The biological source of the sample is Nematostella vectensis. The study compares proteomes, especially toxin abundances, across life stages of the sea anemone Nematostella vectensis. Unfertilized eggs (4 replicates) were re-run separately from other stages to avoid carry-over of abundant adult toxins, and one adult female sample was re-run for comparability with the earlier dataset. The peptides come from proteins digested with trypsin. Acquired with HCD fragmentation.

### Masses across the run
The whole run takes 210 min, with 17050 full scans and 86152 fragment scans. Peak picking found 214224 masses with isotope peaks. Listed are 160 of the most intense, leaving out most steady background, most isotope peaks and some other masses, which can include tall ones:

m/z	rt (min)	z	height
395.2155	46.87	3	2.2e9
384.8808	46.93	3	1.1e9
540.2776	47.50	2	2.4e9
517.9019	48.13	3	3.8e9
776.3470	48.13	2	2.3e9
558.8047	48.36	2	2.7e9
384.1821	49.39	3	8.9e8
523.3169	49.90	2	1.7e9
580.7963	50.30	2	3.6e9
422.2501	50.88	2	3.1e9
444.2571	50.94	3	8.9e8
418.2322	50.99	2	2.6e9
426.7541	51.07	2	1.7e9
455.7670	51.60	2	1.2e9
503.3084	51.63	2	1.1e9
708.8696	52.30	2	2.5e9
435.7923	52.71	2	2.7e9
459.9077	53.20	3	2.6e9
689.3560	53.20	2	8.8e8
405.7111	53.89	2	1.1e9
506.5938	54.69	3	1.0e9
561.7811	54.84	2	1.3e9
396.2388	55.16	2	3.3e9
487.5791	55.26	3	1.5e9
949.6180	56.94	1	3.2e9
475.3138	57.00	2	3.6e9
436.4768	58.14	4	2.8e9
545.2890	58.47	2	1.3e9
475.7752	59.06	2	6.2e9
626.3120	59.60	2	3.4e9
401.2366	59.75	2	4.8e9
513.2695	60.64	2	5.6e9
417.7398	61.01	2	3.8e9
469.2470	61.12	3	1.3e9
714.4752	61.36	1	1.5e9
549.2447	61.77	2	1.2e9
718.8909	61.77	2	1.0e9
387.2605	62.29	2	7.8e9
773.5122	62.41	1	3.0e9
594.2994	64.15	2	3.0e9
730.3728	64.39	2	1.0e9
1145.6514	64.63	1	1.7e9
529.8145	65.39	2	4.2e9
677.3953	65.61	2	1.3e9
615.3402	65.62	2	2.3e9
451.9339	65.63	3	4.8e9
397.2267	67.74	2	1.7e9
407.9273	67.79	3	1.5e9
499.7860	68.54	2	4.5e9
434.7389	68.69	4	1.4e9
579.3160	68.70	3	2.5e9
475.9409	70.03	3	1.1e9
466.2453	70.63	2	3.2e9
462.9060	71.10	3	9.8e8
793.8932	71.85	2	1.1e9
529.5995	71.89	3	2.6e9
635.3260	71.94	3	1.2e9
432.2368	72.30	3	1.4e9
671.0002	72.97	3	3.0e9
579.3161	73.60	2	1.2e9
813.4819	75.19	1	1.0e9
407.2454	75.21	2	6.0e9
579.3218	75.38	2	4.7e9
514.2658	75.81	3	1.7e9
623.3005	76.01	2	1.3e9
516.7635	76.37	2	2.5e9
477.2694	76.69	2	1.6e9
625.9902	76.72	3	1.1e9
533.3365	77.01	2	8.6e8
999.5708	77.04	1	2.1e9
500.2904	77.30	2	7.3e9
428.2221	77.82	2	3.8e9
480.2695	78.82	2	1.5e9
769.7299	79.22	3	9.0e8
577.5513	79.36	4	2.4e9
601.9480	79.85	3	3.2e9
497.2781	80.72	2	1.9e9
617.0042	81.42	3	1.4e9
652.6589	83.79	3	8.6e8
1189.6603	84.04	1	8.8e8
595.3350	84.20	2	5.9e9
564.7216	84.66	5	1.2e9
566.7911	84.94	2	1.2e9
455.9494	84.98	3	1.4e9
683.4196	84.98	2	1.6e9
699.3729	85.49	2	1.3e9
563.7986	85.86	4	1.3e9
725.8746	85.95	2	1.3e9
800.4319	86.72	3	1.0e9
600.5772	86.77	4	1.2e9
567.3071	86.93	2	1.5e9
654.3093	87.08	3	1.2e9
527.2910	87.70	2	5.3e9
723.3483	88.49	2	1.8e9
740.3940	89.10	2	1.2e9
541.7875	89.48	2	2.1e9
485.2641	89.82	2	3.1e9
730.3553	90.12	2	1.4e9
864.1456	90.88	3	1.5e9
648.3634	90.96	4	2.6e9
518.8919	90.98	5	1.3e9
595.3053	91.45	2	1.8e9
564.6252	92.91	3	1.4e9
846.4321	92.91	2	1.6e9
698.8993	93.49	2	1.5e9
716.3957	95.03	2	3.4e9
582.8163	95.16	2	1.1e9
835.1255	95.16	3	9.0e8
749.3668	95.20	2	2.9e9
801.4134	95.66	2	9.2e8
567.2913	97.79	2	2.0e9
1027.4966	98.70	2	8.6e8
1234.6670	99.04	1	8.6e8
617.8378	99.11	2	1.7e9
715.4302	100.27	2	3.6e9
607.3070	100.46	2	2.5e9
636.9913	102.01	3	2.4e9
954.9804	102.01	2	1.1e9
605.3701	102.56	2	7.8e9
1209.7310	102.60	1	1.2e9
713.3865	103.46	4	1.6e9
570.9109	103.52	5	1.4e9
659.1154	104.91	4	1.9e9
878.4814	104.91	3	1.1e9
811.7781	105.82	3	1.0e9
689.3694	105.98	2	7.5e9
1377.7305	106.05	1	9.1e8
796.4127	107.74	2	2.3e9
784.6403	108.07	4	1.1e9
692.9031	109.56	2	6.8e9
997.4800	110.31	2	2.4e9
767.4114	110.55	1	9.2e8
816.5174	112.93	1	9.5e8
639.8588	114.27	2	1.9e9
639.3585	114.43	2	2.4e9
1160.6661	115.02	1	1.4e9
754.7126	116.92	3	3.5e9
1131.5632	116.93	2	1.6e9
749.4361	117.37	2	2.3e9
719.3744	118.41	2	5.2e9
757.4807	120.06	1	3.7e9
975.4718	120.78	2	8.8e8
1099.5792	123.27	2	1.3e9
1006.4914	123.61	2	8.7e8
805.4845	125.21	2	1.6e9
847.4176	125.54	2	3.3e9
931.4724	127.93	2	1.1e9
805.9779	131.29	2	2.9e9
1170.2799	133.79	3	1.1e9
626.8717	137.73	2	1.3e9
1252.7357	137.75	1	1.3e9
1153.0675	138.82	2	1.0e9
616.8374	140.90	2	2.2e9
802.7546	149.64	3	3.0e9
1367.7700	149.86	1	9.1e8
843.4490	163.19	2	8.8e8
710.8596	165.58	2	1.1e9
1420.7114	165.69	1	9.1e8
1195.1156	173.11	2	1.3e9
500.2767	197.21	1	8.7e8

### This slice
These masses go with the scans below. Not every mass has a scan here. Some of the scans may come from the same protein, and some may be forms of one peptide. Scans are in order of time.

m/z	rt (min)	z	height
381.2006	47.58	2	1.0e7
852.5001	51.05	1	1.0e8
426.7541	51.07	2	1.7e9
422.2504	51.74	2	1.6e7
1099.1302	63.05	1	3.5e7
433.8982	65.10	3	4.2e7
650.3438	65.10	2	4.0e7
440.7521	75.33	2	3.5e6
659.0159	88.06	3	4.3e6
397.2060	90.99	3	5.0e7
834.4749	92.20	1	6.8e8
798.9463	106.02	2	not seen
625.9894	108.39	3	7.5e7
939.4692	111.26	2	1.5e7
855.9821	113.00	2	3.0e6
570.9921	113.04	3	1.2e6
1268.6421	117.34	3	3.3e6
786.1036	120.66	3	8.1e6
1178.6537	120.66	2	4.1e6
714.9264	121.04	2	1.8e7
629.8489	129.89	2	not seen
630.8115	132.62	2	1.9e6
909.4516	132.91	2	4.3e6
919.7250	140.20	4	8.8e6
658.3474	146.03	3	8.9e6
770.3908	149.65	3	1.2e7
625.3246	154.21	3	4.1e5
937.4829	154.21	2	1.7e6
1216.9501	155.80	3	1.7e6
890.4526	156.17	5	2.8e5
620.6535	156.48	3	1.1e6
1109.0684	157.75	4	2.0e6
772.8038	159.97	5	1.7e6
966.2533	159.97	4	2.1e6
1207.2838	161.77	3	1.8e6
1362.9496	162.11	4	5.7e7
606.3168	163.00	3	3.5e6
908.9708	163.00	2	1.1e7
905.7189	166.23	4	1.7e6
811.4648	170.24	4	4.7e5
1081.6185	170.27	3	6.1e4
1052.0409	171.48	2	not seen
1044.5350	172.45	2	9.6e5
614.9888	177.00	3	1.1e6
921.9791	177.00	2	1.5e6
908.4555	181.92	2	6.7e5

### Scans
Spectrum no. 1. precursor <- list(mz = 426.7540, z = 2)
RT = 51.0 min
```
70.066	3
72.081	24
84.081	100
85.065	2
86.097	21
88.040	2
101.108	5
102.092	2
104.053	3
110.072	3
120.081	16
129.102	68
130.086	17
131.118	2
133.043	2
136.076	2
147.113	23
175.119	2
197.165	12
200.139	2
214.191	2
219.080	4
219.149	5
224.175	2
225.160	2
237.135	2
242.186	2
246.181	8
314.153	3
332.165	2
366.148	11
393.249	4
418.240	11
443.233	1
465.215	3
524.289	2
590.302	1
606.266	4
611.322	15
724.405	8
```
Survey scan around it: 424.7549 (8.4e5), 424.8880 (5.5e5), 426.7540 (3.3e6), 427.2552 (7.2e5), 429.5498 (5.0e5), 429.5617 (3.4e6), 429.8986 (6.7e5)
Peak assignments: 147.113 (y1); 246.181 (y2); 393.249 (y3); 524.289 (y4); 611.322 (y5); 724.405 (y6); 242.186 (b2); 129.102 (y1-H2O); 130.086 (y1-NH3); 224.175 (b2-H2O); 225.160 (b2-NH3); 443.233 (b4-NH3); 590.302 (b5-NH3); 101.108 (a1); 214.191 (a2); 418.240 (p-NH3 2+); 219.080 (int SM); 314.153 (int ISM-H2O); 332.165 (int ISM); 366.148 (int SMF); 465.215 (int SMFV); 72.081 (imm V); 84.081 (imm K-NH3); 86.097 (imm L/I); 104.053 (imm M); 120.081 (imm F)
Peptide: KISMFVK
Chance of being right: 99%
Other contenders: none
From: Vitellogenin (NEMVEDRAFT_v1g205229, A7S177)

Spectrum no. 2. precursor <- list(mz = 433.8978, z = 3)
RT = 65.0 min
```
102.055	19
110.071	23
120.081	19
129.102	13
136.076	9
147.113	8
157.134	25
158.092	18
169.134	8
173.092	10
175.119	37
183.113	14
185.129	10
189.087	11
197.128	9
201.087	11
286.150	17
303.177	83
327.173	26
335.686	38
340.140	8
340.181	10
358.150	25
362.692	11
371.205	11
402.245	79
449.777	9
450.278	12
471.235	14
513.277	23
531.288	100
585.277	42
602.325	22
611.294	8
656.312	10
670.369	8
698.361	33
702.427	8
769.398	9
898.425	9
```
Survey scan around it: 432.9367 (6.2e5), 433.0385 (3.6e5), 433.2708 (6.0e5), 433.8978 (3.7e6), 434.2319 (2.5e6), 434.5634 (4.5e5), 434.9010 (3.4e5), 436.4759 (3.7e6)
Peak assignments: 175.119 (y1); 303.177 (y3); 402.245 (y4); 531.288 (y5); 602.325 (y6); 358.150 (b3); 471.235 (b4); 585.277 (b5); 698.361 (b6); 769.398 (b7); 158.092 (y1-NH3); 286.150 (y3-NH3); 513.277 (y5-H2O); 340.140 (b3-H2O); 670.369 (a6); 157.134 (int IA-CO); 173.092 (int AE-CO); 185.129 (int IA); 201.087 (int AE); 102.055 (imm E); 110.071 (imm H); 136.076 (imm Y)
Peptide: GYHLNIAEVGAR
Chance of being right: 99%
Other contenders: none
From: Vitellogenin (NEMVEDRAFT_v1g205229, A7S177)

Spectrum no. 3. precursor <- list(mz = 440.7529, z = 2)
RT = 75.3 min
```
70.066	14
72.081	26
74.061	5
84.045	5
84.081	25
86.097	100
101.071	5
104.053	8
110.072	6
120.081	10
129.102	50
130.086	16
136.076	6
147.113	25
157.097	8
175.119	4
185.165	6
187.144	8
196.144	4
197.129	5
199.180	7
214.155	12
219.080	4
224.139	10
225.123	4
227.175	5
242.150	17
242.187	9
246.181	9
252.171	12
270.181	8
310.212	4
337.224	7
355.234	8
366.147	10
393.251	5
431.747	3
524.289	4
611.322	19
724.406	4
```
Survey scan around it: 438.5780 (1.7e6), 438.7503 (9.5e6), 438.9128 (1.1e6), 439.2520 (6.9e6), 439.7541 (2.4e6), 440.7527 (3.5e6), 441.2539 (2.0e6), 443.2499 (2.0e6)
Relative to scan 1, the neutral mass is about 28.00 Da heavier. Shared peaks include scan 1's y1, y2, y3, y4, y5 and y6. Moved by the same mass: that scan's b2 to 270.181.
Peak assignments: 147.113 (y1); 246.181 (y2); 393.251 (y3); 524.289 (y4); 611.322 (y5); 724.406 (y6); 157.097 (b1); 270.181 (b2); 130.086 (y1-NH3); 252.171 (b2-H2O); 129.102 (a1); 242.187 (a2); 431.747 (p-H2O 2+); 219.080 (int SM); 366.147 (int SMF); 72.081 (imm V); 84.081 (imm K-NH3); 86.097 (imm L/I); 104.053 (imm M); 120.081 (imm F)
Peptide: (fo)-KISMFVK
Chance of being right: 65%
Other contenders: K(fo)ISMFVK 25%
These differ only in where the modification sits.
From: Vitellogenin (NEMVEDRAFT_v1g205229, A7S177)

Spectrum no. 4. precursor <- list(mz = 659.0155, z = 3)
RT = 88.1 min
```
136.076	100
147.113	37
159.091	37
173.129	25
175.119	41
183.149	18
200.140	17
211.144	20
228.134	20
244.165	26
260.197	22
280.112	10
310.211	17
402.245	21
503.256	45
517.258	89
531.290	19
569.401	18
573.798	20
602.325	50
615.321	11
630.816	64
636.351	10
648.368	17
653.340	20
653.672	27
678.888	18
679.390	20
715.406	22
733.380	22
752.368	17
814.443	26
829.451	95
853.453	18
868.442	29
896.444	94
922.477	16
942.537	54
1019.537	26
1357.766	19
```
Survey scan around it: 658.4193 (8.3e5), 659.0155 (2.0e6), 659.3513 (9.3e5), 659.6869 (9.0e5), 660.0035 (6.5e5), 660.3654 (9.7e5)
Against scan 2, this peptide measures about 675.35 Da heavier. The peaks in common include that scan's y1, y4, y5 and y6.
Peak assignments: 175.119 (y1); 402.245 (y4); 531.290 (y5); 602.325 (y6); 715.406 (y7); 829.451 (y8); 942.537 (y9); 733.380 (b6); 896.444 (b7); 517.258 (b8 2+); 573.798 (b9 2+); 630.816 (b10 2+); 653.340 (p-NH3 3+); 200.140 (int LN-CO); 228.134 (int LN); 136.076 (imm Y); 653.672 (p-NH3 3+ 13C)
Peptide: RMQFLGYHLNIAEVGAR
Chance of being right: 99%
Other contenders: none
From: Vitellogenin (NEMVEDRAFT_v1g205229, A7S177)

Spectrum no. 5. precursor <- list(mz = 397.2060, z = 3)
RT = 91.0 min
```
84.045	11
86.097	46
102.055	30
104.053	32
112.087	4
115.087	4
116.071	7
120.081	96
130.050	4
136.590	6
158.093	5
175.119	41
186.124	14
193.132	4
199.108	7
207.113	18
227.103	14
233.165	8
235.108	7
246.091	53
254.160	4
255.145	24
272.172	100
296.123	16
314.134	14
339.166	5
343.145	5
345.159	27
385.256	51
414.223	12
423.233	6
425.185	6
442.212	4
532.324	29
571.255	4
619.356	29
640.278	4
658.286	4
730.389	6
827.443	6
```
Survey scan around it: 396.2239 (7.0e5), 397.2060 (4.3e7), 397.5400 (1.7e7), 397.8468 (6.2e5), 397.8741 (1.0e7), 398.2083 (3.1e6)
Peak assignments: 175.119 (y1); 272.172 (y2); 136.590 (y2 2+); 385.256 (y3); 193.132 (y3 2+); 532.324 (y4); 619.356 (y5); 423.233 (y7 2+); 246.091 (b2); 345.159 (b3); 442.212 (b4); 571.255 (b5); 658.286 (b6); 158.093 (y1-NH3); 254.160 (y2-H2O); 255.145 (y2-NH3); 730.389 (y6-H2O); 827.443 (y7-H2O); 414.223 (y7-H2O 2+); 425.185 (b4-NH3); 640.278 (b6-H2O); 199.108 (int PE-CO); 207.113 (int SF-CO); 227.103 (int PE); 235.108 (int SF); 296.123 (int PES-H2O); 314.134 (int PES); 84.045 (imm E-H2O); 86.097 (imm L/I); 102.055 (imm E); 104.053 (imm M); 112.087 (imm R-NH3); 120.081 (imm F)
Peptide: MNVPESFLPR
Chance of being right: 99%
Other contenders: none
From: Vitellogenin (NEMVEDRAFT_v1g205229, A7S177)

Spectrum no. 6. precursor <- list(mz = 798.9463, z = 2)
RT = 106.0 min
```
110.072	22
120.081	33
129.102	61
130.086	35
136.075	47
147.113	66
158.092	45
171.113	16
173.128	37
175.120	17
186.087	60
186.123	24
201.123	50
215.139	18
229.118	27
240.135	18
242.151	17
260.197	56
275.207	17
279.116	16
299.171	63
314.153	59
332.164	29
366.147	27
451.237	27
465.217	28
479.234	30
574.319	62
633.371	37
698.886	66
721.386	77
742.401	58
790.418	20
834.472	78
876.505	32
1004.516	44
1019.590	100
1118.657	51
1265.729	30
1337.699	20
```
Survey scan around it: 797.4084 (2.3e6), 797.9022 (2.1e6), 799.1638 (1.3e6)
Peak assignments: 147.113 (y1); 260.197 (y2); 574.319 (y5); 721.386 (y6); 834.472 (y7); 1019.590 (y8); 1118.657 (y9); 1265.729 (y10); 633.371 (y10 2+); 698.886 (y11 2+); 742.401 (y12 2+); 201.123 (b2); 332.164 (b3); 479.234 (b4); 876.505 (b7); 1337.699 (b11); 129.102 (y1-H2O); 130.086 (y1-NH3); 314.153 (b3-H2O); 173.128 (a2); 451.237 (a4); 158.092 (int GQ-CO); 186.087 (int GQ); 279.116 (int MF); 366.147 (int SMF); 465.217 (int SMFV); 120.081 (imm F)
Peptide: ISMFVK(cam)LFGQELK
Chance of being right: 90%
Other contenders: none
From: Vitellogenin (NEMVEDRAFT_v1g205229, A7S177)

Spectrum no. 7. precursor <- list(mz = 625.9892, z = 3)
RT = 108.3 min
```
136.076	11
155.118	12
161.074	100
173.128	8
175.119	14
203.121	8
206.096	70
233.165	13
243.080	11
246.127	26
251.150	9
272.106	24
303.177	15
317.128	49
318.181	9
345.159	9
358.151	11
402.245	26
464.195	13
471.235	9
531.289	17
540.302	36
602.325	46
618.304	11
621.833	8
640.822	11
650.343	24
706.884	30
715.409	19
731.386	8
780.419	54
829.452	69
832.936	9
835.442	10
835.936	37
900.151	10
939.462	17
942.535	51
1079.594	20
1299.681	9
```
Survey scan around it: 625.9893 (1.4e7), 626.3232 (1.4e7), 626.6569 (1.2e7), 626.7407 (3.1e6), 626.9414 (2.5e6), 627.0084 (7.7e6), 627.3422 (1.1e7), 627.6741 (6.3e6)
Compared with scan 4, this peptide measures about 99.08 Da lighter. The peaks in common include scan 4's y1, y4, y5, y6, y7, y8 and y9.
Peak assignments: 175.119 (y1); 303.177 (y3); 402.245 (y4); 531.289 (y5); 602.325 (y6); 715.409 (y7); 829.452 (y8); 942.535 (y9); 1079.594 (y10); 540.302 (y10 2+); 621.833 (y11 2+); 1299.681 (y12); 650.343 (y12 2+); 706.884 (y13 2+); 780.419 (y14 2+); 317.128 (b2); 464.195 (b3); 835.442 (y15-H2O 2+); 835.936 (y15-NH3 2+); 161.074 (a1); 251.150 (int HL); 318.181 (int FLG); 358.151 (int GYH); 471.235 (int LGYH); 136.076 (imm Y)
Peptide: (cam)-MQFLGYHLNIAEVGAR
Chance of being right: 50%
Other contenders: M(cam)QFLGYHLNIAEVGAR 20%
These differ only in where the modification sits.
From: Vitellogenin (NEMVEDRAFT_v1g205229, A7S177), if the peptide is right

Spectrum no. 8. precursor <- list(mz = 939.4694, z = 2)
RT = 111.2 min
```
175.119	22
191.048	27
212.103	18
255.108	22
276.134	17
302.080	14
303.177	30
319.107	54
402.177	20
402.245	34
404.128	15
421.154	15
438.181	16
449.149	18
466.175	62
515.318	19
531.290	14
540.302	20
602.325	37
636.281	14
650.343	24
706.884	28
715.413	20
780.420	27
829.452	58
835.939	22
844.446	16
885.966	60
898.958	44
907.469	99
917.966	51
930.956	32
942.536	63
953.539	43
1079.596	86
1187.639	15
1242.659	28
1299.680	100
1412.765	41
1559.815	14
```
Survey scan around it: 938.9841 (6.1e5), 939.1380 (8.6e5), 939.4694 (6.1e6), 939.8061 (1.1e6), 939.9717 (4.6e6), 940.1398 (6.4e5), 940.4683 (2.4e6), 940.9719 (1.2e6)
Relative to scan 4, this peptide measures about 97.10 Da lighter. Recurring here: that scan's y1, y4, y5, y6, y7, y8 and y9. Shifted by that mass: that scan's b6 to 636.281 (b5 here).
Peak assignments: 175.119 (y1); 303.177 (y3); 402.245 (y4); 531.290 (y5); 602.325 (y6); 715.413 (y7); 829.452 (y8); 942.536 (y9); 1079.596 (y10); 540.302 (y10 2+); 1242.659 (y11); 1299.680 (y12); 650.343 (y12 2+); 1412.765 (y13); 706.884 (y13 2+); 780.420 (y14 2+); 844.446 (y15 2+); 191.048 (b1); 319.107 (b2); 466.175 (b3); 636.281 (b5); 835.939 (y15-NH3 2+); 255.108 (b2-CH4SO); 302.080 (b2-NH3); 402.177 (b3-CH4SO); 449.149 (b3-NH3); 438.181 (a3); 907.469 (p-CH4SO 2+); 930.956 (p-NH3 2+); 276.134 (int QF)
Peptide: (carb)-M(ox)QFLGYHLNIAEVGAR
Chance of being right: 90%
Other contenders: none
From: Vitellogenin (NEMVEDRAFT_v1g205229, A7S177)

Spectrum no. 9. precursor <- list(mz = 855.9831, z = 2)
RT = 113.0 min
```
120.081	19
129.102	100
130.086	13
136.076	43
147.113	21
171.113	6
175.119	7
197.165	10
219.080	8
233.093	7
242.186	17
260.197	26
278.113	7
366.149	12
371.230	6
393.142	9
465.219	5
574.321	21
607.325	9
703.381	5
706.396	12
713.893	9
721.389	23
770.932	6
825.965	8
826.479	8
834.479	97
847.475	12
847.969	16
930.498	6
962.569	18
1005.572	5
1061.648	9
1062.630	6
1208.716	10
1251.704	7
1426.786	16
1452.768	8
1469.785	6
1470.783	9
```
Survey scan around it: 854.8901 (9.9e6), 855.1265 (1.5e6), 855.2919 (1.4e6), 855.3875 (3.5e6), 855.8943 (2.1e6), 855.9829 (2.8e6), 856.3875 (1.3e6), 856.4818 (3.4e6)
Relative to scan 6, the neutral mass is about 114.07 Da heavier. The peaks in common include scan 6's y1, y2, y5, y6 and y7.
Peak assignments: 147.113 (y1); 260.197 (y2); 574.321 (y5); 721.389 (y6); 834.479 (y7); 1005.572 (y8); 1251.704 (y10); 1469.785 (y12); 242.186 (b2); 607.325 (b5); 706.396 (b6); 129.102 (y1-H2O); 130.086 (y1-NH3); 371.230 (y3-H2O); 703.381 (y6-H2O); 1452.768 (y12-NH3); 847.475 (p-NH3 2+); 219.080 (int SM); 366.149 (int SMF); 465.219 (int SMFV); 120.081 (imm F); 847.969 (p-NH3 2+ 13C); 1470.783 (y12 13C)
Peptide: KISMFVK(carb)LFGQELK
Chance of being right: 90%
Other contenders: none
From: Vitellogenin (NEMVEDRAFT_v1g205229, A7S177)

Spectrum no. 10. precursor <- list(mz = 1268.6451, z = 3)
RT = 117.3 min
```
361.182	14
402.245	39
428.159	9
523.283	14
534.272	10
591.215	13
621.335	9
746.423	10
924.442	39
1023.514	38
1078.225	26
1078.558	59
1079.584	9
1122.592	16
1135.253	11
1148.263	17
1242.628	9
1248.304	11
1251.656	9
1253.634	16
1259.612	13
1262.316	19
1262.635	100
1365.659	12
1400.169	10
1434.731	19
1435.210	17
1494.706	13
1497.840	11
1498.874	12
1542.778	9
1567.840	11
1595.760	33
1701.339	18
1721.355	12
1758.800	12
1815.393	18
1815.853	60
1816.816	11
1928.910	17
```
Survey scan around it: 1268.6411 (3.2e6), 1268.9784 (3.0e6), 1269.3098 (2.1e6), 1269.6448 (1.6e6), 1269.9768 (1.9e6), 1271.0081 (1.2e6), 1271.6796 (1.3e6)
Peak assignments: 402.245 (y4); 1079.584 (y10); 1701.339 (b29 2+); 1542.778 (y14-NH3); 1434.731 (y25-NH3 2+); 1721.355 (y30-NH3 2+); 1262.316 (p-H2O 3+); 1262.635 (p-NH3 3+)
Peptide: MNVPESFLPRNMNANLRMQFLGYHLNIAEVGAR isolated at M+1
Chance of being right: 55%
Other contenders: none
From: Vitellogenin (NEMVEDRAFT_v1g205229, A7S177), if the peptide is right

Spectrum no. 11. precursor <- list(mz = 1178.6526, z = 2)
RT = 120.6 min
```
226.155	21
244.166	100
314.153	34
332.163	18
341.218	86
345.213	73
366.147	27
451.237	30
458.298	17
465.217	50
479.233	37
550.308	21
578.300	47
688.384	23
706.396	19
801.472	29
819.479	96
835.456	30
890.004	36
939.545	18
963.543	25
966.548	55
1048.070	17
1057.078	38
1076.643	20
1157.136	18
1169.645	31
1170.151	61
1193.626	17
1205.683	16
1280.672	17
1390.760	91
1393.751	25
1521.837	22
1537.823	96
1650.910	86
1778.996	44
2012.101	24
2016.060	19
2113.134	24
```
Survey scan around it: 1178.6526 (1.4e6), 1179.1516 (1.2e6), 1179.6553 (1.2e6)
Against scan 6, this peptide measures about 759.41 Da heavier. Shared peaks include that scan's b3 and b4. Shifted by that mass: that scan's y8 to 1778.996 (y15 here).
Peak assignments: 244.166 (y2); 345.213 (y3); 458.298 (y4); 688.384 (y6); 835.456 (y7); 963.543 (y8); 1076.643 (y9); 1205.683 (y10); 1390.760 (y12); 1537.823 (y13); 1650.910 (y14); 1778.996 (y15); 890.004 (y15 2+); 939.545 (y16 2+); 332.163 (b3); 479.233 (b4); 578.300 (b5); 706.396 (b6); 819.479 (b7); 966.548 (b8); 1280.672 (b11); 1393.751 (b12); 1521.837 (b13); 2012.101 (b17); 2113.134 (b18); 1057.078 (b18 2+); 226.155 (y2-H2O); 314.153 (b3-H2O); 801.472 (b7-H2O); 1048.070 (b18-H2O 2+); 451.237 (a4); 550.308 (a5); 1169.645 (p-H2O 2+); 1170.151 (p-NH3 2+); 366.147 (int SMF); 465.217 (int SMFV)
Peptide: ISMFVKLFGQELKFTEITPK
Chance of being right: 99%
Other contenders: none
From: Vitellogenin (NEMVEDRAFT_v1g205229, A7S177)

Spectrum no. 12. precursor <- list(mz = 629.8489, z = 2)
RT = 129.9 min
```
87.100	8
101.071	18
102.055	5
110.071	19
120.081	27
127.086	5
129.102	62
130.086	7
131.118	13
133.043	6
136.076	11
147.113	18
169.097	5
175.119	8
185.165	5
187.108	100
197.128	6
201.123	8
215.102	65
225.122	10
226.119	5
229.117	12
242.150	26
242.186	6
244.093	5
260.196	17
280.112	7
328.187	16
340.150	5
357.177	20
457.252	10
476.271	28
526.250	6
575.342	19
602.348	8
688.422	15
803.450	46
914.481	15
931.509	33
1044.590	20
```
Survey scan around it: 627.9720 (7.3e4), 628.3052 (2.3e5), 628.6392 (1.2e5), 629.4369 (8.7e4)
Peak assignments: 147.113 (y1); 260.196 (y2); 476.271 (y4); 575.342 (y5); 688.422 (y6); 803.450 (y7); 931.509 (y8); 1044.590 (y9); 215.102 (b2); 328.187 (b3); 129.102 (y1-H2O); 130.086 (y1-NH3); 242.186 (y2-H2O); 914.481 (y8-NH3); 457.252 (y8-H2O 2+); 187.108 (a2); 201.123 (int DI-CO); 229.117 (int DI); 242.150 (int IQ); 244.093 (int QD); 357.177 (int IQD); 101.071 (imm Q); 102.055 (imm E)
Peptide: DVIQDIVSEIK
Chance of being right: 99%
Other contenders: none
From: Vitellogenin (NEMVEDRAFT_v1g205229, A7S177)

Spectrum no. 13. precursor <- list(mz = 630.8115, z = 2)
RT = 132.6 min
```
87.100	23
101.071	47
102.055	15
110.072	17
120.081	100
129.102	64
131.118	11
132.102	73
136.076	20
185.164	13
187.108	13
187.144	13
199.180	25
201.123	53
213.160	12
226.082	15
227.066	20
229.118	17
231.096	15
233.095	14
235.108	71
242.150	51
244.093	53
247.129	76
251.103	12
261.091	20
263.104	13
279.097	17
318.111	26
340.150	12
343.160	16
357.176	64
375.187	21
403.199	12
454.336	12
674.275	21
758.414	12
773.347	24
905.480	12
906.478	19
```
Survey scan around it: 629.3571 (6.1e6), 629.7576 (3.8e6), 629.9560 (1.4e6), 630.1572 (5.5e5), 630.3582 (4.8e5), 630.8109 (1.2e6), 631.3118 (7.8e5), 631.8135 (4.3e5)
Peak assignments: 132.102 (y1); 247.129 (y2); 375.187 (y3); 261.091 (b2); 318.111 (b3); 674.275 (b6); 773.347 (b7); 229.118 (y2-H2O); 357.176 (y3-H2O); 233.095 (a2); 343.160 (int QDV); 101.071 (imm Q); 102.055 (imm E)
Peptide: MEGLQDVIQDI
Chance of being right: 99%
Other contenders: none
From: Vitellogenin (NEMVEDRAFT_v1g205229, A7S177)

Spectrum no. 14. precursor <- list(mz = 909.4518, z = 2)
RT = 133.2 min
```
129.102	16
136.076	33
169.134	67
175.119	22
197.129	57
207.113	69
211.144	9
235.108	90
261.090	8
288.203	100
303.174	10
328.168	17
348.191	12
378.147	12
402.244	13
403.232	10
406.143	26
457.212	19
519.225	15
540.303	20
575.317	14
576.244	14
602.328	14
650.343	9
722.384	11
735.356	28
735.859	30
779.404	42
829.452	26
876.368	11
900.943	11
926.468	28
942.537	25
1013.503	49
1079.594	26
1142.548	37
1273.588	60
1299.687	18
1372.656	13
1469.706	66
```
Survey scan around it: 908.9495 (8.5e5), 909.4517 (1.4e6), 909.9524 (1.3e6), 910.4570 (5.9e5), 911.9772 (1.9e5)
Peak assignments: 175.119 (y1); 288.203 (y2); 403.232 (y3); 575.317 (y5); 722.384 (y6); 779.404 (y7); 926.468 (y8); 1013.503 (y9); 1142.548 (y10); 1273.588 (y11); 1372.656 (y12); 1469.706 (y13); 735.356 (y13 2+); 235.108 (b2); 348.191 (b3); 207.113 (a2); 169.134 (int PV-CO); 197.129 (int PV); 211.144 (int LP); 261.090 (int ME); 328.168 (int PVM); 457.212 (int PVME); 136.076 (imm Y); 735.859 (y13 2+ 13C)
Peptide: AYLPVMESFGFTADLR isolated at M+1
Chance of being right: 90%
Other contenders: none
From: Tr-type G domain-containing protein (NEMVEDRAFT_v1g162182, A7RSB9)

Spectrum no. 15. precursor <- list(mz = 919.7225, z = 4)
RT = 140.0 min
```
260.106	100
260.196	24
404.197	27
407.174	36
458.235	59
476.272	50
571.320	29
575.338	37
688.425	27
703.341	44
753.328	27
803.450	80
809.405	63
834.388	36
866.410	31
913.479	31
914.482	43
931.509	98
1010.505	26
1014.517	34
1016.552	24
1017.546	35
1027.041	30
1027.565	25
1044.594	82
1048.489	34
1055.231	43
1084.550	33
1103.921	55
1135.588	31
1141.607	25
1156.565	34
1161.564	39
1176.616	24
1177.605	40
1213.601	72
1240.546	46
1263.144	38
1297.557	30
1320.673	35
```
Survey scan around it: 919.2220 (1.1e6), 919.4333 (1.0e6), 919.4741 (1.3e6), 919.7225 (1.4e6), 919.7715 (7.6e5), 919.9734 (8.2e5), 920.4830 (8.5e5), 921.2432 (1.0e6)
Peak assignments: 260.196 (y2); 476.272 (y4); 575.338 (y5); 688.425 (y6); 803.450 (y7); 931.509 (y8); 1044.594 (y9); 914.482 (y8-NH3); 1027.565 (y9-NH3)
Peptide: (carb)-MQFLGYHLNIAEVGARM(ox)EGLQDVIQDIVSEIK
Chance of being right: 25%
Other contenders: (carb)-M(ox)QFLGYHLNIAEVGARMEGLQDVIQDIVSEIK 10%
These differ only in where the modification sits.
From: Vitellogenin (NEMVEDRAFT_v1g205229, A7S177), if the peptide is right

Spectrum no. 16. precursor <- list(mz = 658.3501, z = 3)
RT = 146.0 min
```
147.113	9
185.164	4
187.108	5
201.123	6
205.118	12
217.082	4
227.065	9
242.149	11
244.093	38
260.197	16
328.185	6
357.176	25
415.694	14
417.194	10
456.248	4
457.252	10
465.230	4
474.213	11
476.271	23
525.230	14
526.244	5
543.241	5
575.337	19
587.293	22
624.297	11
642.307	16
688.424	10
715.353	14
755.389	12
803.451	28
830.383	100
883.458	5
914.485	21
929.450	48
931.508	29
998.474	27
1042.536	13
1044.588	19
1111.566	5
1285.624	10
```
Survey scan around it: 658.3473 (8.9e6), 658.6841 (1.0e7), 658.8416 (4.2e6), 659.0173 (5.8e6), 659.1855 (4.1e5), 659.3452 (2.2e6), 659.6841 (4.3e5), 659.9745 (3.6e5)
Compared with scan 12, this peptide measures about 714.35 Da heavier. The peaks in common include scan 12's y1, y2, y4, y5, y6, y7, y8 and y9. Moved by the same mass: scan 12's b2 to 929.450 (b8 here), b3 to 1042.536 (b9 here).
Peak assignments: 147.113 (y1); 260.197 (y2); 476.271 (y4); 575.337 (y5); 688.424 (y6); 803.451 (y7); 931.508 (y8); 1044.588 (y9); 417.194 (b3); 474.213 (b4); 587.293 (b5); 715.353 (b6); 830.383 (b7); 415.694 (b7 2+); 929.450 (b8); 465.230 (b8 2+); 1042.536 (b9); 1285.624 (b11); 914.485 (y8-NH3); 457.252 (y8-H2O 2+); 187.108 (int VS); 217.082 (int SE); 242.149 (int LQ); 244.093 (int QD); 328.185 (int DVI); 357.176 (int LQD); 456.248 (int LQDV)
Peptide: RMEGLQDVIQDIVSEIK
Chance of being right: 99%
Other contenders: none
From: Vitellogenin (NEMVEDRAFT_v1g205229, A7S177)

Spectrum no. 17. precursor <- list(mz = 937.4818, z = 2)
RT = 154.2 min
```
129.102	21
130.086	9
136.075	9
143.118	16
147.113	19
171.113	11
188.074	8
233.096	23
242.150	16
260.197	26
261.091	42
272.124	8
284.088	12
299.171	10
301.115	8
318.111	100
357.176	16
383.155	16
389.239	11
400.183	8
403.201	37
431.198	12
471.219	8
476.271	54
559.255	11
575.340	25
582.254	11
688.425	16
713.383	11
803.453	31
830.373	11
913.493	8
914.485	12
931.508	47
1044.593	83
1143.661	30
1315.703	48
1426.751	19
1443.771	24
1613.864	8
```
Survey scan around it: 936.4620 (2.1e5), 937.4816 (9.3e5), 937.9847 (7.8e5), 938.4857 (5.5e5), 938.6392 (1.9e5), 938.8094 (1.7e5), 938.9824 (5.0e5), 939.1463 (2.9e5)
Relative to scan 16, this peptide measures about 99.08 Da lighter. Recurring here: scan 16's y1, y2, y4, y5, y6, y7, y8 and y9. Shifted by that mass: that scan's b3 to 318.111, b8 to 830.373 (b7 here).
Peak assignments: 147.113 (y1); 260.197 (y2); 389.239 (y3); 476.271 (y4); 575.340 (y5); 688.425 (y6); 803.453 (y7); 931.508 (y8); 1044.593 (y9); 1143.661 (y10); 1315.703 (y11); 1443.771 (y12); 1613.864 (y14); 261.091 (b2); 318.111 (b3); 431.198 (b4); 559.255 (b5); 830.373 (b7); 129.102 (y1-H2O); 130.086 (y1-NH3); 913.493 (y8-H2O); 914.485 (y8-NH3); 1426.751 (y12-NH3); 713.383 (y12-H2O 2+); 233.096 (a2); 403.201 (a4); 143.118 (int GL-CO); 171.113 (int GL); 242.150 (int LQ); 272.124 (int D(cam)V); 299.171 (int GLQ); 301.115 (int QD(cam)); 357.176 (int IQD); 400.183 (int QD(cam)V); 471.219 (int GLQD(cam))
Peptide: MEGLQD(cam)VIQDIVSEIK
Chance of being right: 90%
Other contenders: none
From: Vitellogenin (NEMVEDRAFT_v1g205229, A7S177)

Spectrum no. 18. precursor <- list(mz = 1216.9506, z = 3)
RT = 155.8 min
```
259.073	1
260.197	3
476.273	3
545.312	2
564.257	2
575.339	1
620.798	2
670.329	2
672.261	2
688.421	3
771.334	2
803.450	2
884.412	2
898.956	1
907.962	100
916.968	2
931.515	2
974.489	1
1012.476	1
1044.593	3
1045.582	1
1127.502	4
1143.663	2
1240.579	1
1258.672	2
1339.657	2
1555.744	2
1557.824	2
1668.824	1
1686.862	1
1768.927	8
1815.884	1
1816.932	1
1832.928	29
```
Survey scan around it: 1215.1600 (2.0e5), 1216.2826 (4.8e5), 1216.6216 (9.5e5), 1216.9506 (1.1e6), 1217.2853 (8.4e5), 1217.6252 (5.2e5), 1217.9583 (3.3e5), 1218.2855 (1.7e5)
Relative to scan 16, the neutral mass is about 1675.80 Da heavier. The peaks in common include scan 16's y2, y4, y5, y6, y7, y8 and y9.
Peak assignments: 260.197 (y2); 476.273 (y4); 575.339 (y5); 688.421 (y6); 803.450 (y7); 931.515 (y8); 1044.593 (y9); 1143.663 (y10); 1832.928 (y16); 916.968 (y16 2+); 1816.932 (b16); 1768.927 (y16-CH4SO); 1815.884 (y16-NH3); 907.962 (y16-H2O 2+); 259.073 (b2-NH3)
Peptide: M(ox)QFLGYHLNIAEVGARM(ox)EGLQDVIQDIVSEIK
Chance of being right: 85%
Other contenders: none
From: Vitellogenin (NEMVEDRAFT_v1g205229, A7S177)

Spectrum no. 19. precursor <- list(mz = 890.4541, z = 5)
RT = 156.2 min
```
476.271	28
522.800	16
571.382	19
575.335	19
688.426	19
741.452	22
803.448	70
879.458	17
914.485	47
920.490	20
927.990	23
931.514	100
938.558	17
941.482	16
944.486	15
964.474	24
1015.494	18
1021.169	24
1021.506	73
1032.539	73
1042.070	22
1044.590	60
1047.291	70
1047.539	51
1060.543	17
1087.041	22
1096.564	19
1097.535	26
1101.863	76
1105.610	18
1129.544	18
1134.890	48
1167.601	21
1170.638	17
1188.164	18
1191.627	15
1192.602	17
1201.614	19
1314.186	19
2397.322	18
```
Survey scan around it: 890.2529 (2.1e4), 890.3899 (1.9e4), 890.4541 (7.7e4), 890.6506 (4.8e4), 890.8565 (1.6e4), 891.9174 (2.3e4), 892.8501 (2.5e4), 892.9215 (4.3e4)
Peak assignments: 476.271 (y4); 575.335 (y5); 688.426 (y6); 803.448 (y7); 931.514 (y8); 1044.590 (y9); 522.800 (y9 2+); 1314.186 (y24 2+); 1101.863 (b29 3+); 1134.890 (b30 3+); 914.485 (y8-NH3); 1191.627 (y22-H2O 2+); 1015.494 (b17-NH3 2+)
Peptide: NMNANLRM(ox)QFLGYHLNIAEVGARMEGLQDVIQDIVSEIK isolated at M+2
Chance of being right: 35%
Other contenders: NM(ox)NANLRMQFLGYHLNIAEVGARMEGLQDVIQDIVSEIK isolated at M+2 15%
These differ only in where the modification sits.
From: Vitellogenin (NEMVEDRAFT_v1g205229, A7S177), if the peptide is right

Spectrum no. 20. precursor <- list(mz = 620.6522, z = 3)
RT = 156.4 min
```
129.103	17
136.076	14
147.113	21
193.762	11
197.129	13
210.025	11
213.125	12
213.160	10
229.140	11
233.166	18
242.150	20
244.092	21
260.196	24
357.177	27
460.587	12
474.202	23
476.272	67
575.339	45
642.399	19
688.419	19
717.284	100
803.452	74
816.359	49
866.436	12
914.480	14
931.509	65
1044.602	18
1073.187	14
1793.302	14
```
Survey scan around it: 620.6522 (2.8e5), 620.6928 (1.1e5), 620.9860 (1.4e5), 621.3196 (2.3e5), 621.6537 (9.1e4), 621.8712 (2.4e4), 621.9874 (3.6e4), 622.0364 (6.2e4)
Against scan 17, this peptide measures about 14.01 Da lighter. The peaks in common include scan 17's y1, y2, y4, y5, y6, y7, y8 and y9. Moved by the same mass: that scan's b7 to 816.359.
Peak assignments: 147.113 (y1); 260.196 (y2); 476.272 (y4); 575.339 (y5); 688.419 (y6); 803.452 (y7); 931.509 (y8); 1044.602 (y9); 474.202 (b4); 717.284 (b6); 816.359 (b7); 129.103 (y1-H2O); 914.480 (y8-NH3); 213.160 (int VI); 242.150 (int LQ); 244.092 (int QD); 357.177 (int LQD)
Peptide: (carb)-MEGLQDVIQDIVSEIK
Chance of being right: 80%
Other contenders: none
From: Vitellogenin (NEMVEDRAFT_v1g205229, A7S177), if the peptide is right

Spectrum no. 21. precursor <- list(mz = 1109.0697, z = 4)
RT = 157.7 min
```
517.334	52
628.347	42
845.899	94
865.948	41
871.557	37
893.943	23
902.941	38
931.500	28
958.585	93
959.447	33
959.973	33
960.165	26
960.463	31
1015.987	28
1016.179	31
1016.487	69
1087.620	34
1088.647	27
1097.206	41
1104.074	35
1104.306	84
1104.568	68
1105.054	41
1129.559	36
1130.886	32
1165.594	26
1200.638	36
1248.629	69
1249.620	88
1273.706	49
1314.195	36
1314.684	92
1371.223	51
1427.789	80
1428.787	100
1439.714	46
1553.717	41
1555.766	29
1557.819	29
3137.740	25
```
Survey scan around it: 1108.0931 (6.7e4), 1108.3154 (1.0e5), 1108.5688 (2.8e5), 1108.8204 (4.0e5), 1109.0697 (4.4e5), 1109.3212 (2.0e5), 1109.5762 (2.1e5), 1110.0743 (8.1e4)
Peak assignments: 931.500 (y8); 1200.638 (y22 2+); 1314.195 (y24 2+); 1553.717 (b13); 845.899 (b14 2+); 959.447 (b16 2+); 1015.987 (b17 2+); 1165.594 (b20 2+); 1129.559 (b30 3+); 893.943 (b15-NH3 2+); 1104.074 (p-NH3 4+); 1016.487 (b17 2+ 13C)
Peptide: NMNANLRMQFLGYHLNIAEVGARMEGLQDVIQDIVSEIK isolated at M+3
Chance of being right: 50%
Other contenders: NMNANLRMQFLGYHLNIAEVGARMEGLQ(deam)DVIQDIVSEIK isolated at M+2 5%
Deamidation and a 13C precursor both add about 1 Da.
From: Vitellogenin (NEMVEDRAFT_v1g205229, A7S177), if the peptide is right

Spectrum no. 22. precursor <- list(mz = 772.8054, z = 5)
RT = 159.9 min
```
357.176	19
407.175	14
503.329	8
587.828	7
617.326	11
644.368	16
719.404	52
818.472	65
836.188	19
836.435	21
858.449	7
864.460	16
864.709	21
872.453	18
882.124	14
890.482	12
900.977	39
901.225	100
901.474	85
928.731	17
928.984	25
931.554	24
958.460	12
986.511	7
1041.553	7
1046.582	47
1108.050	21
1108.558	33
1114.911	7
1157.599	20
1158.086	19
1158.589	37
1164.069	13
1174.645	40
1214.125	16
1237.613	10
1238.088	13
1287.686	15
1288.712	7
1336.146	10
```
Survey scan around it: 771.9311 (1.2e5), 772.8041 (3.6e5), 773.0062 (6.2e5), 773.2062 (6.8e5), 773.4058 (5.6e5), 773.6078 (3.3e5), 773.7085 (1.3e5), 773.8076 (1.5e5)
Peak assignments: 503.329 (y4); 719.404 (y6); 818.472 (y7); 931.554 (y8); 1046.582 (y9); 1174.645 (y10); 587.828 (y10 2+); 644.368 (y11 2+); 407.175 (b3); 900.977 (b16 2+); 1237.613 (b22 2+); 1157.599 (b31 3+); 357.176 (int LQD)
Peptide: MQFLGYHLNIAEVGARMEGLQDVIQDIVSEIKSR
Chance of being right: 90%
Other contenders: none
From: Vitellogenin (NEMVEDRAFT_v1g205229, A7S177)

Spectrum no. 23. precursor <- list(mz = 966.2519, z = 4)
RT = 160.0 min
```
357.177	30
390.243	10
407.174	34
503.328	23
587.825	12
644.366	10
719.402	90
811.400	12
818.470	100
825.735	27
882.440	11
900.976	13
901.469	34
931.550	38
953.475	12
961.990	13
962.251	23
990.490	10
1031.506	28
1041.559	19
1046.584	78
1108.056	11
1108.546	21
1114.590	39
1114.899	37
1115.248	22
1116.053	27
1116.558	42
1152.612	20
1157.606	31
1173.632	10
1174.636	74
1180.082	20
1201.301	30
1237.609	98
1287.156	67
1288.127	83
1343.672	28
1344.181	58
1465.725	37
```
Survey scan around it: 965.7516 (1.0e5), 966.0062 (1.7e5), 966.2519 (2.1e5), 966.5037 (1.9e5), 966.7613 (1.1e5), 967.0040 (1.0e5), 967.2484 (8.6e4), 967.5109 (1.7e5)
Peak assignments: 390.243 (y3); 503.328 (y4); 719.402 (y6); 818.470 (y7); 931.550 (y8); 1046.584 (y9); 1174.636 (y10); 587.825 (y10 2+); 644.366 (y11 2+); 407.174 (b3); 990.490 (b8); 900.976 (b16 2+); 1116.053 (b20 2+); 1180.082 (b21 2+); 1237.609 (b22 2+); 1343.672 (b24 2+); 357.177 (int LQD); 1116.558 (b20 2+ 13C); 1344.181 (b24 2+ 13C)
Peptide: MQFLGYHLNIAEVGARMEGLQDVIQDIVSEIKSR isolated at M+2
Chance of being right: 90%
Other contenders: none
From: Vitellogenin (NEMVEDRAFT_v1g205229, A7S177)

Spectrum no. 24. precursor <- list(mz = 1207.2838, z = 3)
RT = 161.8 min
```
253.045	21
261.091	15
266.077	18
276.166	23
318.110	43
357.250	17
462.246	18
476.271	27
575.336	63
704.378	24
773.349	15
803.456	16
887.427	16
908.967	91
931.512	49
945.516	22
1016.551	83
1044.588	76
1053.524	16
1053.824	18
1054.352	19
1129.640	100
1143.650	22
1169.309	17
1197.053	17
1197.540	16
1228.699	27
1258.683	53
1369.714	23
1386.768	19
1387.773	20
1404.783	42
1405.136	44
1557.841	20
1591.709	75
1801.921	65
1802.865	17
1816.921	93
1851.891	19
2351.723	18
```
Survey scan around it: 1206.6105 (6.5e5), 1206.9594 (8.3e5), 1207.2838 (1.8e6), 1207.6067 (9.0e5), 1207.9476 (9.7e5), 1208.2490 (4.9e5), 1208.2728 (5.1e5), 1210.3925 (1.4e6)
Peak assignments: 476.271 (y4); 575.336 (y5); 803.456 (y7); 931.512 (y8); 1044.588 (y9); 1143.650 (y10); 1258.683 (y11); 1386.768 (y12); 1816.921 (y16); 908.967 (y16 2+); 261.091 (b2); 1801.921 (b16); 1369.714 (y12-NH3); 318.110 (int MEG); 1387.773 (y12 13C)
Peptide: MQ(deam)FLGYHLNIAEVGARMEGLQDVIQDIVSEIK isolated at M+2
Chance of being right: 75%
Other contenders: MQFLGYHLN(deam)IAEVGARMEGLQDVIQDIVSEIK isolated at M+2 5%; MQFLGYHLNIAEVGARMEGLQ(deam)DVIQDIVSEIK isolated at M+2 5%
From: Vitellogenin (NEMVEDRAFT_v1g205229, A7S177)

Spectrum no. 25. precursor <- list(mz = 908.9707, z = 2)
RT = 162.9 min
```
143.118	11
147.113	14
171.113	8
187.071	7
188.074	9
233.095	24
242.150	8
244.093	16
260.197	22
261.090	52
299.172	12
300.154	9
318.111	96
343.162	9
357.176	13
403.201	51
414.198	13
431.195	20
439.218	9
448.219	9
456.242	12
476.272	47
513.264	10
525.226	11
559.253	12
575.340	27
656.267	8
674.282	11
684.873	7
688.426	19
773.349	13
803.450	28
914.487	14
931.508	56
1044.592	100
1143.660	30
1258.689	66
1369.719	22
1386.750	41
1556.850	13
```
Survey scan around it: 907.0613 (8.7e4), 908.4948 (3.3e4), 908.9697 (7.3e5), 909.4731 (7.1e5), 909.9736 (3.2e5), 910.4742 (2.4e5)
Compared with scan 17, this peptide measures about 57.02 Da lighter. Recurring here: that scan's y2, y4, y5, y6, y7, y8, y9 and y10. Moved by the same mass: that scan's b7 to 773.349, y11 to 1258.689, y12 to 1386.750, y14 to 1556.850.
Peak assignments: 147.113 (y1); 260.197 (y2); 476.272 (y4); 575.340 (y5); 688.426 (y6); 803.450 (y7); 931.508 (y8); 1044.592 (y9); 1143.660 (y10); 1258.689 (y11); 1386.750 (y12); 1556.850 (y14); 261.090 (b2); 318.111 (b3); 431.195 (b4); 559.253 (b5); 674.282 (b6); 773.349 (b7); 914.487 (y8-NH3); 1369.719 (y12-NH3); 684.873 (y12-H2O 2+); 656.267 (b6-H2O); 233.095 (a2); 403.201 (a4); 143.118 (int GL-CO); 171.113 (int GL); 187.071 (int EG); 242.150 (int LQ); 244.093 (int QD); 299.172 (int GLQ); 300.154 (int EGL); 343.162 (int QDV); 357.176 (int LQD); 414.198 (int GLQD); 456.242 (int LQDV)
Peptide: MEGLQDVIQDIVSEIK
Chance of being right: 99%
Other contenders: none
From: Vitellogenin (NEMVEDRAFT_v1g205229, A7S177)

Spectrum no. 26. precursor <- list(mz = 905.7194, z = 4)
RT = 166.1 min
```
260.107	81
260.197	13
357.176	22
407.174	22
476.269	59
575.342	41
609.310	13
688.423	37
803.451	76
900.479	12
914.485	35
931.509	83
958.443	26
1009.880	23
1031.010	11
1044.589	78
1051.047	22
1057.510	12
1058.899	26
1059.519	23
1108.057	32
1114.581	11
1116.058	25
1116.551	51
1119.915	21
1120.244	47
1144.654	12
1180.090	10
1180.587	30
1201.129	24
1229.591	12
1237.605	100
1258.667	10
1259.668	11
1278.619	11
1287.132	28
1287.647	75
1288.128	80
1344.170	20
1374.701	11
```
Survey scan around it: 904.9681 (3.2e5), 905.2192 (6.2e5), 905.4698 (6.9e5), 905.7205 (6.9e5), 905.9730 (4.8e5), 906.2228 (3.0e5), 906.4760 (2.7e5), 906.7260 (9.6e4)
Peak assignments: 260.197 (y2); 476.269 (y4); 575.342 (y5); 688.423 (y6); 803.451 (y7); 931.509 (y8); 1044.589 (y9); 1258.667 (y11); 1051.047 (y19 2+); 1119.915 (y30 3+); 260.107 (b2); 407.174 (b3); 609.310 (b10 2+); 1031.010 (b18 2+); 1059.519 (b19 2+); 1116.058 (b20 2+); 1180.090 (b21 2+); 1237.605 (b22 2+); 1287.132 (b23 2+); 914.485 (y8-NH3); 1278.619 (b23-NH3 2+); 900.479 (p-H2O 4+); 357.176 (int LQD); 1116.551 (b20 2+ 13C); 1120.244 (y30 3+ 13C); 1180.587 (b21 2+ 13C); 1259.668 (y11 13C)
Peptide: MQFLGYHLNIAEVGARMEGLQDVIQDIVSEIK isolated at M+3
Chance of being right: 99%
Other contenders: none
From: Vitellogenin (NEMVEDRAFT_v1g205229, A7S177)

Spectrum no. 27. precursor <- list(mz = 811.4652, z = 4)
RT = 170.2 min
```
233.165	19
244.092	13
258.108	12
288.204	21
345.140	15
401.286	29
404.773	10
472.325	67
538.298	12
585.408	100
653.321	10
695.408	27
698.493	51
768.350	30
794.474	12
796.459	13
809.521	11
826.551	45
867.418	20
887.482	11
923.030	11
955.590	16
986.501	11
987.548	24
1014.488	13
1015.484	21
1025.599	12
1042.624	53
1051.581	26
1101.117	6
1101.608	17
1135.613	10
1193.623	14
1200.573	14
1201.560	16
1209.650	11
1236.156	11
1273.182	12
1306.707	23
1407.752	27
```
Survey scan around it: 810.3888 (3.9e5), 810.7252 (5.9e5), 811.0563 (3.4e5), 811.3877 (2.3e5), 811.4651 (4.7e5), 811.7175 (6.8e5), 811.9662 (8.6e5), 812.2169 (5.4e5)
Peak assignments: 288.204 (y2); 401.286 (y3); 472.325 (y4); 585.408 (y5); 698.493 (y6); 826.551 (y7); 955.590 (y8); 1042.624 (y9); 1193.623 (b10); 1306.707 (b11); 1407.752 (b12); 923.030 (b16 2+); 1051.581 (b18 2+); 1101.117 (b19 2+); 1273.182 (b22 2+); 809.521 (y7-NH3); 233.165 (a2); 258.108 (int QE); 345.140 (int SEQ); 695.408 (int PKIVQE)
Peptide: LFGQELKFTEITPKIVQEVSEQLIALLR
Chance of being right: 90%
Other contenders: none
From: Vitellogenin (NEMVEDRAFT_v1g205229, A7S177)

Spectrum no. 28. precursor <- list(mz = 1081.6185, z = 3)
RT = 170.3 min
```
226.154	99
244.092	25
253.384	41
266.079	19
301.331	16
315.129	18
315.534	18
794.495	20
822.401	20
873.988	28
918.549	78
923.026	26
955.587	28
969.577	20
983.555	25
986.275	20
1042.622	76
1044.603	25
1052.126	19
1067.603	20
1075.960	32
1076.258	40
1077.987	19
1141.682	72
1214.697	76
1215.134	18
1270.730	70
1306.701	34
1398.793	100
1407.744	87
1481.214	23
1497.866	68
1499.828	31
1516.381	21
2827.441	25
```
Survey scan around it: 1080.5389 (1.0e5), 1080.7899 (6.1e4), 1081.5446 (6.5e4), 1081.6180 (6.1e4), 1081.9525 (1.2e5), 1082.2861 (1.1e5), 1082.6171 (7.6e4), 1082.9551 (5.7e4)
The same neutral mass as scan 27, at another charge and at about the same time. Shared peaks include that scan's b11, b12, b16 2+, y8 and y9.
Peak assignments: 955.587 (y8); 1042.622 (y9); 1141.682 (y10); 1270.730 (y11); 1398.793 (y12); 1497.866 (y13); 918.549 (y16 2+); 1306.701 (b11); 1407.744 (b12); 923.026 (b16 2+); 226.154 (int PK); 315.129 (int GQE)
Peptide: LFGQELKFTEITPKIVQEVSEQLIALLR
Chance of being right: 90%
Other contenders: none
From: Vitellogenin (NEMVEDRAFT_v1g205229, A7S177)

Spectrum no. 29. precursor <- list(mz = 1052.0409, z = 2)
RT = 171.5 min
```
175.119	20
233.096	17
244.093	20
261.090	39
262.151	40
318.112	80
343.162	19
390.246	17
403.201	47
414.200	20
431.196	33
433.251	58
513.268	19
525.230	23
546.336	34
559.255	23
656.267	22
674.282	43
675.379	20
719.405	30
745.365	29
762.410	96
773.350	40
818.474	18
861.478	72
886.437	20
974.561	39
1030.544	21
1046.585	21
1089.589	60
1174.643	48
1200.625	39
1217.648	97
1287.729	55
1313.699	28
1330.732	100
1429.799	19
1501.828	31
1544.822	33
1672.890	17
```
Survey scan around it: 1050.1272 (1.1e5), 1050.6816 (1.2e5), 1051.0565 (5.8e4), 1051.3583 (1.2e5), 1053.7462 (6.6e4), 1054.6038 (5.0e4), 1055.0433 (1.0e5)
Against scan 17, this peptide measures about 229.12 Da heavier. Recurring here: that scan's b2, b3, b4 and b5. Shifted by that mass: scan 17's y11 to 1544.822 (y13 here), y12 to 1672.890 (y14 here).
Peak assignments: 175.119 (y1); 262.151 (y2); 433.251 (y3); 546.336 (y4); 675.379 (y5); 762.410 (y6); 861.478 (y7); 974.561 (y8); 1089.589 (y9); 1217.648 (y10); 1330.732 (y11); 1429.799 (y12); 1544.822 (y13); 1672.890 (y14); 261.090 (b2); 318.112 (b3); 431.196 (b4); 559.255 (b5); 674.282 (b6); 773.350 (b7); 886.437 (b8); 1200.625 (y10-NH3); 1313.699 (y11-NH3); 656.267 (b6-H2O); 233.096 (a2); 403.201 (a4); 244.093 (int QD); 343.162 (int QDV); 414.200 (int GLQD)
Peptide: MEGLQDVIQDIVSEIK(carb)SR
Chance of being right: 90%
Other contenders: none
From: Vitellogenin (NEMVEDRAFT_v1g205229, A7S177)

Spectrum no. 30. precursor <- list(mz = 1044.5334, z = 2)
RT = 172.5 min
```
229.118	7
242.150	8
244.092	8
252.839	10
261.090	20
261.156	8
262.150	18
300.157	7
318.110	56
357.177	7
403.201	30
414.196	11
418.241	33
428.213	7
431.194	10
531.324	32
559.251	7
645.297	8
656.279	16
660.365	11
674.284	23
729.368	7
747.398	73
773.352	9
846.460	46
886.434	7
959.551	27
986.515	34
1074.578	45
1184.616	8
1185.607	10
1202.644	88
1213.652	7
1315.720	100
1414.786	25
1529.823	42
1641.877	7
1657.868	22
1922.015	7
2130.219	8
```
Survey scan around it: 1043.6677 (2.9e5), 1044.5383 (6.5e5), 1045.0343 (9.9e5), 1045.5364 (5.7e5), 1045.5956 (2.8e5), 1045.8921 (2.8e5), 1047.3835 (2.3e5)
Relative to scan 29, the neutral mass is about 15.01 Da lighter. Recurring here: that scan's b2, b3, b4, b5, b6, b7, b8 and y2. Shifted by that mass: that scan's y3 to 418.241, y4 to 531.324, y5 to 660.365, y6 to 747.398, y7 to 846.460.
Peak assignments: 262.150 (y2); 418.241 (y3); 531.324 (y4); 660.365 (y5); 747.398 (y6); 846.460 (y7); 959.551 (y8); 1074.578 (y9); 1202.644 (y10); 1315.720 (y11); 1414.786 (y12); 1529.823 (y13); 1657.868 (y14); 261.090 (b2); 318.110 (b3); 431.194 (b4); 559.251 (b5); 674.284 (b6); 773.352 (b7); 886.434 (b8); 1184.616 (y10-H2O); 1185.607 (y10-NH3); 656.279 (b6-H2O); 403.201 (a4); 229.118 (int DI); 242.150 (int LQ); 244.092 (int QD); 300.157 (int EGL); 357.177 (int LQD); 414.196 (int GLQD); 428.213 (int EGLQ)
Peptide: MEGLQDVIQDIVSEIK(fo)SR
Chance of being right: 90%
Other contenders: none
From: Vitellogenin (NEMVEDRAFT_v1g205229, A7S177)

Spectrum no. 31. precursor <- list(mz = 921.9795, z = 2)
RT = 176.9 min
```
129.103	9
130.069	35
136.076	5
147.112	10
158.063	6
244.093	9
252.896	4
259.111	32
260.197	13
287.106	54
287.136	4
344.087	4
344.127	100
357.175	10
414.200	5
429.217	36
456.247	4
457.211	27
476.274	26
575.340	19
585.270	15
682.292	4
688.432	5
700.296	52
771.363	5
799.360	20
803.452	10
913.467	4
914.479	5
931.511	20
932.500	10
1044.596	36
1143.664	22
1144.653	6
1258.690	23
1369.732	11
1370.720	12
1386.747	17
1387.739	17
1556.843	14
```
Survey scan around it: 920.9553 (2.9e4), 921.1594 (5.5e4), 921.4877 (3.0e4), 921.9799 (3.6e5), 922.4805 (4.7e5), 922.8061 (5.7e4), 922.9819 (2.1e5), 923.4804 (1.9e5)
Relative to scan 25, this peptide measures about 26.02 Da heavier. Shared peaks include scan 25's y5, y7, y8, y9, y10, y11, y12 and y14. Moved by the same mass: scan 25's b2 to 287.106, b3 to 344.127, b4 to 457.211, b5 to 585.270, b6 to 700.296.
Peak assignments: 147.112 (y1); 260.197 (y2); 476.274 (y4); 575.340 (y5); 803.452 (y7); 931.511 (y8); 1044.596 (y9); 1143.664 (y10); 1258.690 (y11); 1386.747 (y12); 1556.843 (y14); 158.063 (b1); 287.106 (b2); 344.127 (b3); 457.211 (b4); 585.270 (b5); 700.296 (b6); 799.360 (b7); 129.103 (y1-H2O); 914.479 (y8-NH3); 1369.732 (y12-NH3); 682.292 (b6-H2O); 130.069 (a1); 259.111 (a2); 429.217 (a4); 913.467 (p-NH3 2+); 244.093 (int QD); 357.175 (int LQD); 414.200 (int GLQD); 456.247 (int LQDV); 1387.739 (y12 13C)
Peptide: (+26)-MEGLQDVIQDIVSEIK
Chance of being right: 90%
Other contenders: none
From: Vitellogenin (NEMVEDRAFT_v1g205229, A7S177)

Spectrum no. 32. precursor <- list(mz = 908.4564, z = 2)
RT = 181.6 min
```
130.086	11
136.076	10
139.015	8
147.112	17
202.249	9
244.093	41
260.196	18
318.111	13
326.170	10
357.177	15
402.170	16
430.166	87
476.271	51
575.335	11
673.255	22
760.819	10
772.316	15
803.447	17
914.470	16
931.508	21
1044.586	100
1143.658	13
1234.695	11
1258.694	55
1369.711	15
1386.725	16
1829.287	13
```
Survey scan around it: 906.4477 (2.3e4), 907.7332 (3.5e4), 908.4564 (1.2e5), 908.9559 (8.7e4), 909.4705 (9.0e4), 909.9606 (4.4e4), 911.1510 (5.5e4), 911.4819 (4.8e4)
Peak assignments: nothing assigned
Peptide: no confident match

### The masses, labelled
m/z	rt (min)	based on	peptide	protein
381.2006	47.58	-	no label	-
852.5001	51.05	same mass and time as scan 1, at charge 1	KISMFVK	Vitellogenin (A7S177)
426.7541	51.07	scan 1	KISMFVK	Vitellogenin (A7S177)
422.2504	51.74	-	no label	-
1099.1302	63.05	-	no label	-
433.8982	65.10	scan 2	GYHLNIAEVGAR	Vitellogenin (A7S177)
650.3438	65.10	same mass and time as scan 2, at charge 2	GYHLNIAEVGAR	Vitellogenin (A7S177)
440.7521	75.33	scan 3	(fo)-KISMFVK (site uncertain)	Vitellogenin (A7S177)
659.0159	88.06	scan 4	RMQFLGYHLNIAEVGAR	Vitellogenin (A7S177)
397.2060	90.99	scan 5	MNVPESFLPR	Vitellogenin (A7S177)
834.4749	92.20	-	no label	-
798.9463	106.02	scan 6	ISMFVK(cam)LFGQELK	Vitellogenin (A7S177)
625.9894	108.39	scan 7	(cam)-MQFLGYHLNIAEVGAR (uncertain)	Vitellogenin (A7S177), if the peptide is right
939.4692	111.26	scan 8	(carb)-M(ox)QFLGYHLNIAEVGAR	Vitellogenin (A7S177)
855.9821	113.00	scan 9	KISMFVK(carb)LFGQELK	Vitellogenin (A7S177)
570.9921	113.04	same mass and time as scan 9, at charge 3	KISMFVK(carb)LFGQELK	Vitellogenin (A7S177)
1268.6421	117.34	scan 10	MNVPESFLPRNMNANLRMQFLGYHLNIAEVGAR isolated at M+1 (uncertain)	Vitellogenin (A7S177), if the peptide is right
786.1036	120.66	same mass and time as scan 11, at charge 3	ISMFVKLFGQELKFTEITPK	Vitellogenin (A7S177)
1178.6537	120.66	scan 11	ISMFVKLFGQELKFTEITPK	Vitellogenin (A7S177)
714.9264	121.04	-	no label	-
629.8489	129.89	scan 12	DVIQDIVSEIK	Vitellogenin (A7S177)
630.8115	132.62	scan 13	MEGLQDVIQDI	Vitellogenin (A7S177)
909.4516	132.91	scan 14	AYLPVMESFGFTADLR isolated at M+1	Tr-type G domain-containing protein (A7RSB9)
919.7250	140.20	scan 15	(carb)-MQFLGYHLNIAEVGARM(ox)EGLQDVIQDIVSEIK (only a guess)	Vitellogenin (A7S177), if the peptide is right
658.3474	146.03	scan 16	RMEGLQDVIQDIVSEIK	Vitellogenin (A7S177)
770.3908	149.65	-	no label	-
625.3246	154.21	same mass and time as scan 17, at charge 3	MEGLQD(cam)VIQDIVSEIK	Vitellogenin (A7S177)
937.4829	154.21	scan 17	MEGLQD(cam)VIQDIVSEIK	Vitellogenin (A7S177)
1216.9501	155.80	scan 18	M(ox)QFLGYHLNIAEVGARM(ox)EGLQDVIQDIVSEIK	Vitellogenin (A7S177)
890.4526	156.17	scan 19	NMNANLRM(ox)QFLGYHLNIAEVGARMEGLQDVIQDIVSEIK isolated at M+2 (only a guess)	Vitellogenin (A7S177), if the peptide is right
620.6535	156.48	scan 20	(carb)-MEGLQDVIQDIVSEIK (uncertain)	Vitellogenin (A7S177), if the peptide is right
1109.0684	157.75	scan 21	NMNANLRMQFLGYHLNIAEVGARMEGLQDVIQDIVSEIK isolated at M+3 (uncertain)	Vitellogenin (A7S177), if the peptide is right
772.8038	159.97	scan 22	MQFLGYHLNIAEVGARMEGLQDVIQDIVSEIKSR	Vitellogenin (A7S177)
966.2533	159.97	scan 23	MQFLGYHLNIAEVGARMEGLQDVIQDIVSEIKSR isolated at M+2	Vitellogenin (A7S177)
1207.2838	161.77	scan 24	MQ(deam)FLGYHLNIAEVGARMEGLQDVIQDIVSEIK isolated at M+2 (uncertain)	Vitellogenin (A7S177)
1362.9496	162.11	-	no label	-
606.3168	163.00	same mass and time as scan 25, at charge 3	MEGLQDVIQDIVSEIK	Vitellogenin (A7S177)
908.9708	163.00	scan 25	MEGLQDVIQDIVSEIK	Vitellogenin (A7S177)
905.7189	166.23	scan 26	MQFLGYHLNIAEVGARMEGLQDVIQDIVSEIK isolated at M+3	Vitellogenin (A7S177)
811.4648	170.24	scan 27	LFGQELKFTEITPKIVQEVSEQLIALLR	Vitellogenin (A7S177)
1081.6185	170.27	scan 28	LFGQELKFTEITPKIVQEVSEQLIALLR	Vitellogenin (A7S177)
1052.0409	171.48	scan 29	MEGLQDVIQDIVSEIK(carb)SR	Vitellogenin (A7S177)
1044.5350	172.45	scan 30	MEGLQDVIQDIVSEIK(fo)SR	Vitellogenin (A7S177)
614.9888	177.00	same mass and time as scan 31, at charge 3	(+26)-MEGLQDVIQDIVSEIK	Vitellogenin (A7S177)
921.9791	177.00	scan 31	(+26)-MEGLQDVIQDIVSEIK	Vitellogenin (A7S177)
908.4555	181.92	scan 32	no label	-

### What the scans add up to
- Scans 1, 2, 3, 4, 5, 6, 8, 9, 11, 12, 13, 16, 17, 18, 22, 23, 24, 25, 26, 27, 28, 29, 30 and 31: 16 peptides of Vitellogenin (NEMVEDRAFT_v1g205229, A7S177). These scans cover residues 735-744, 751-785 and 838-872 of its 1488 residues. Scans 7, 10, 15, 19, 20 and 21 may belong here too.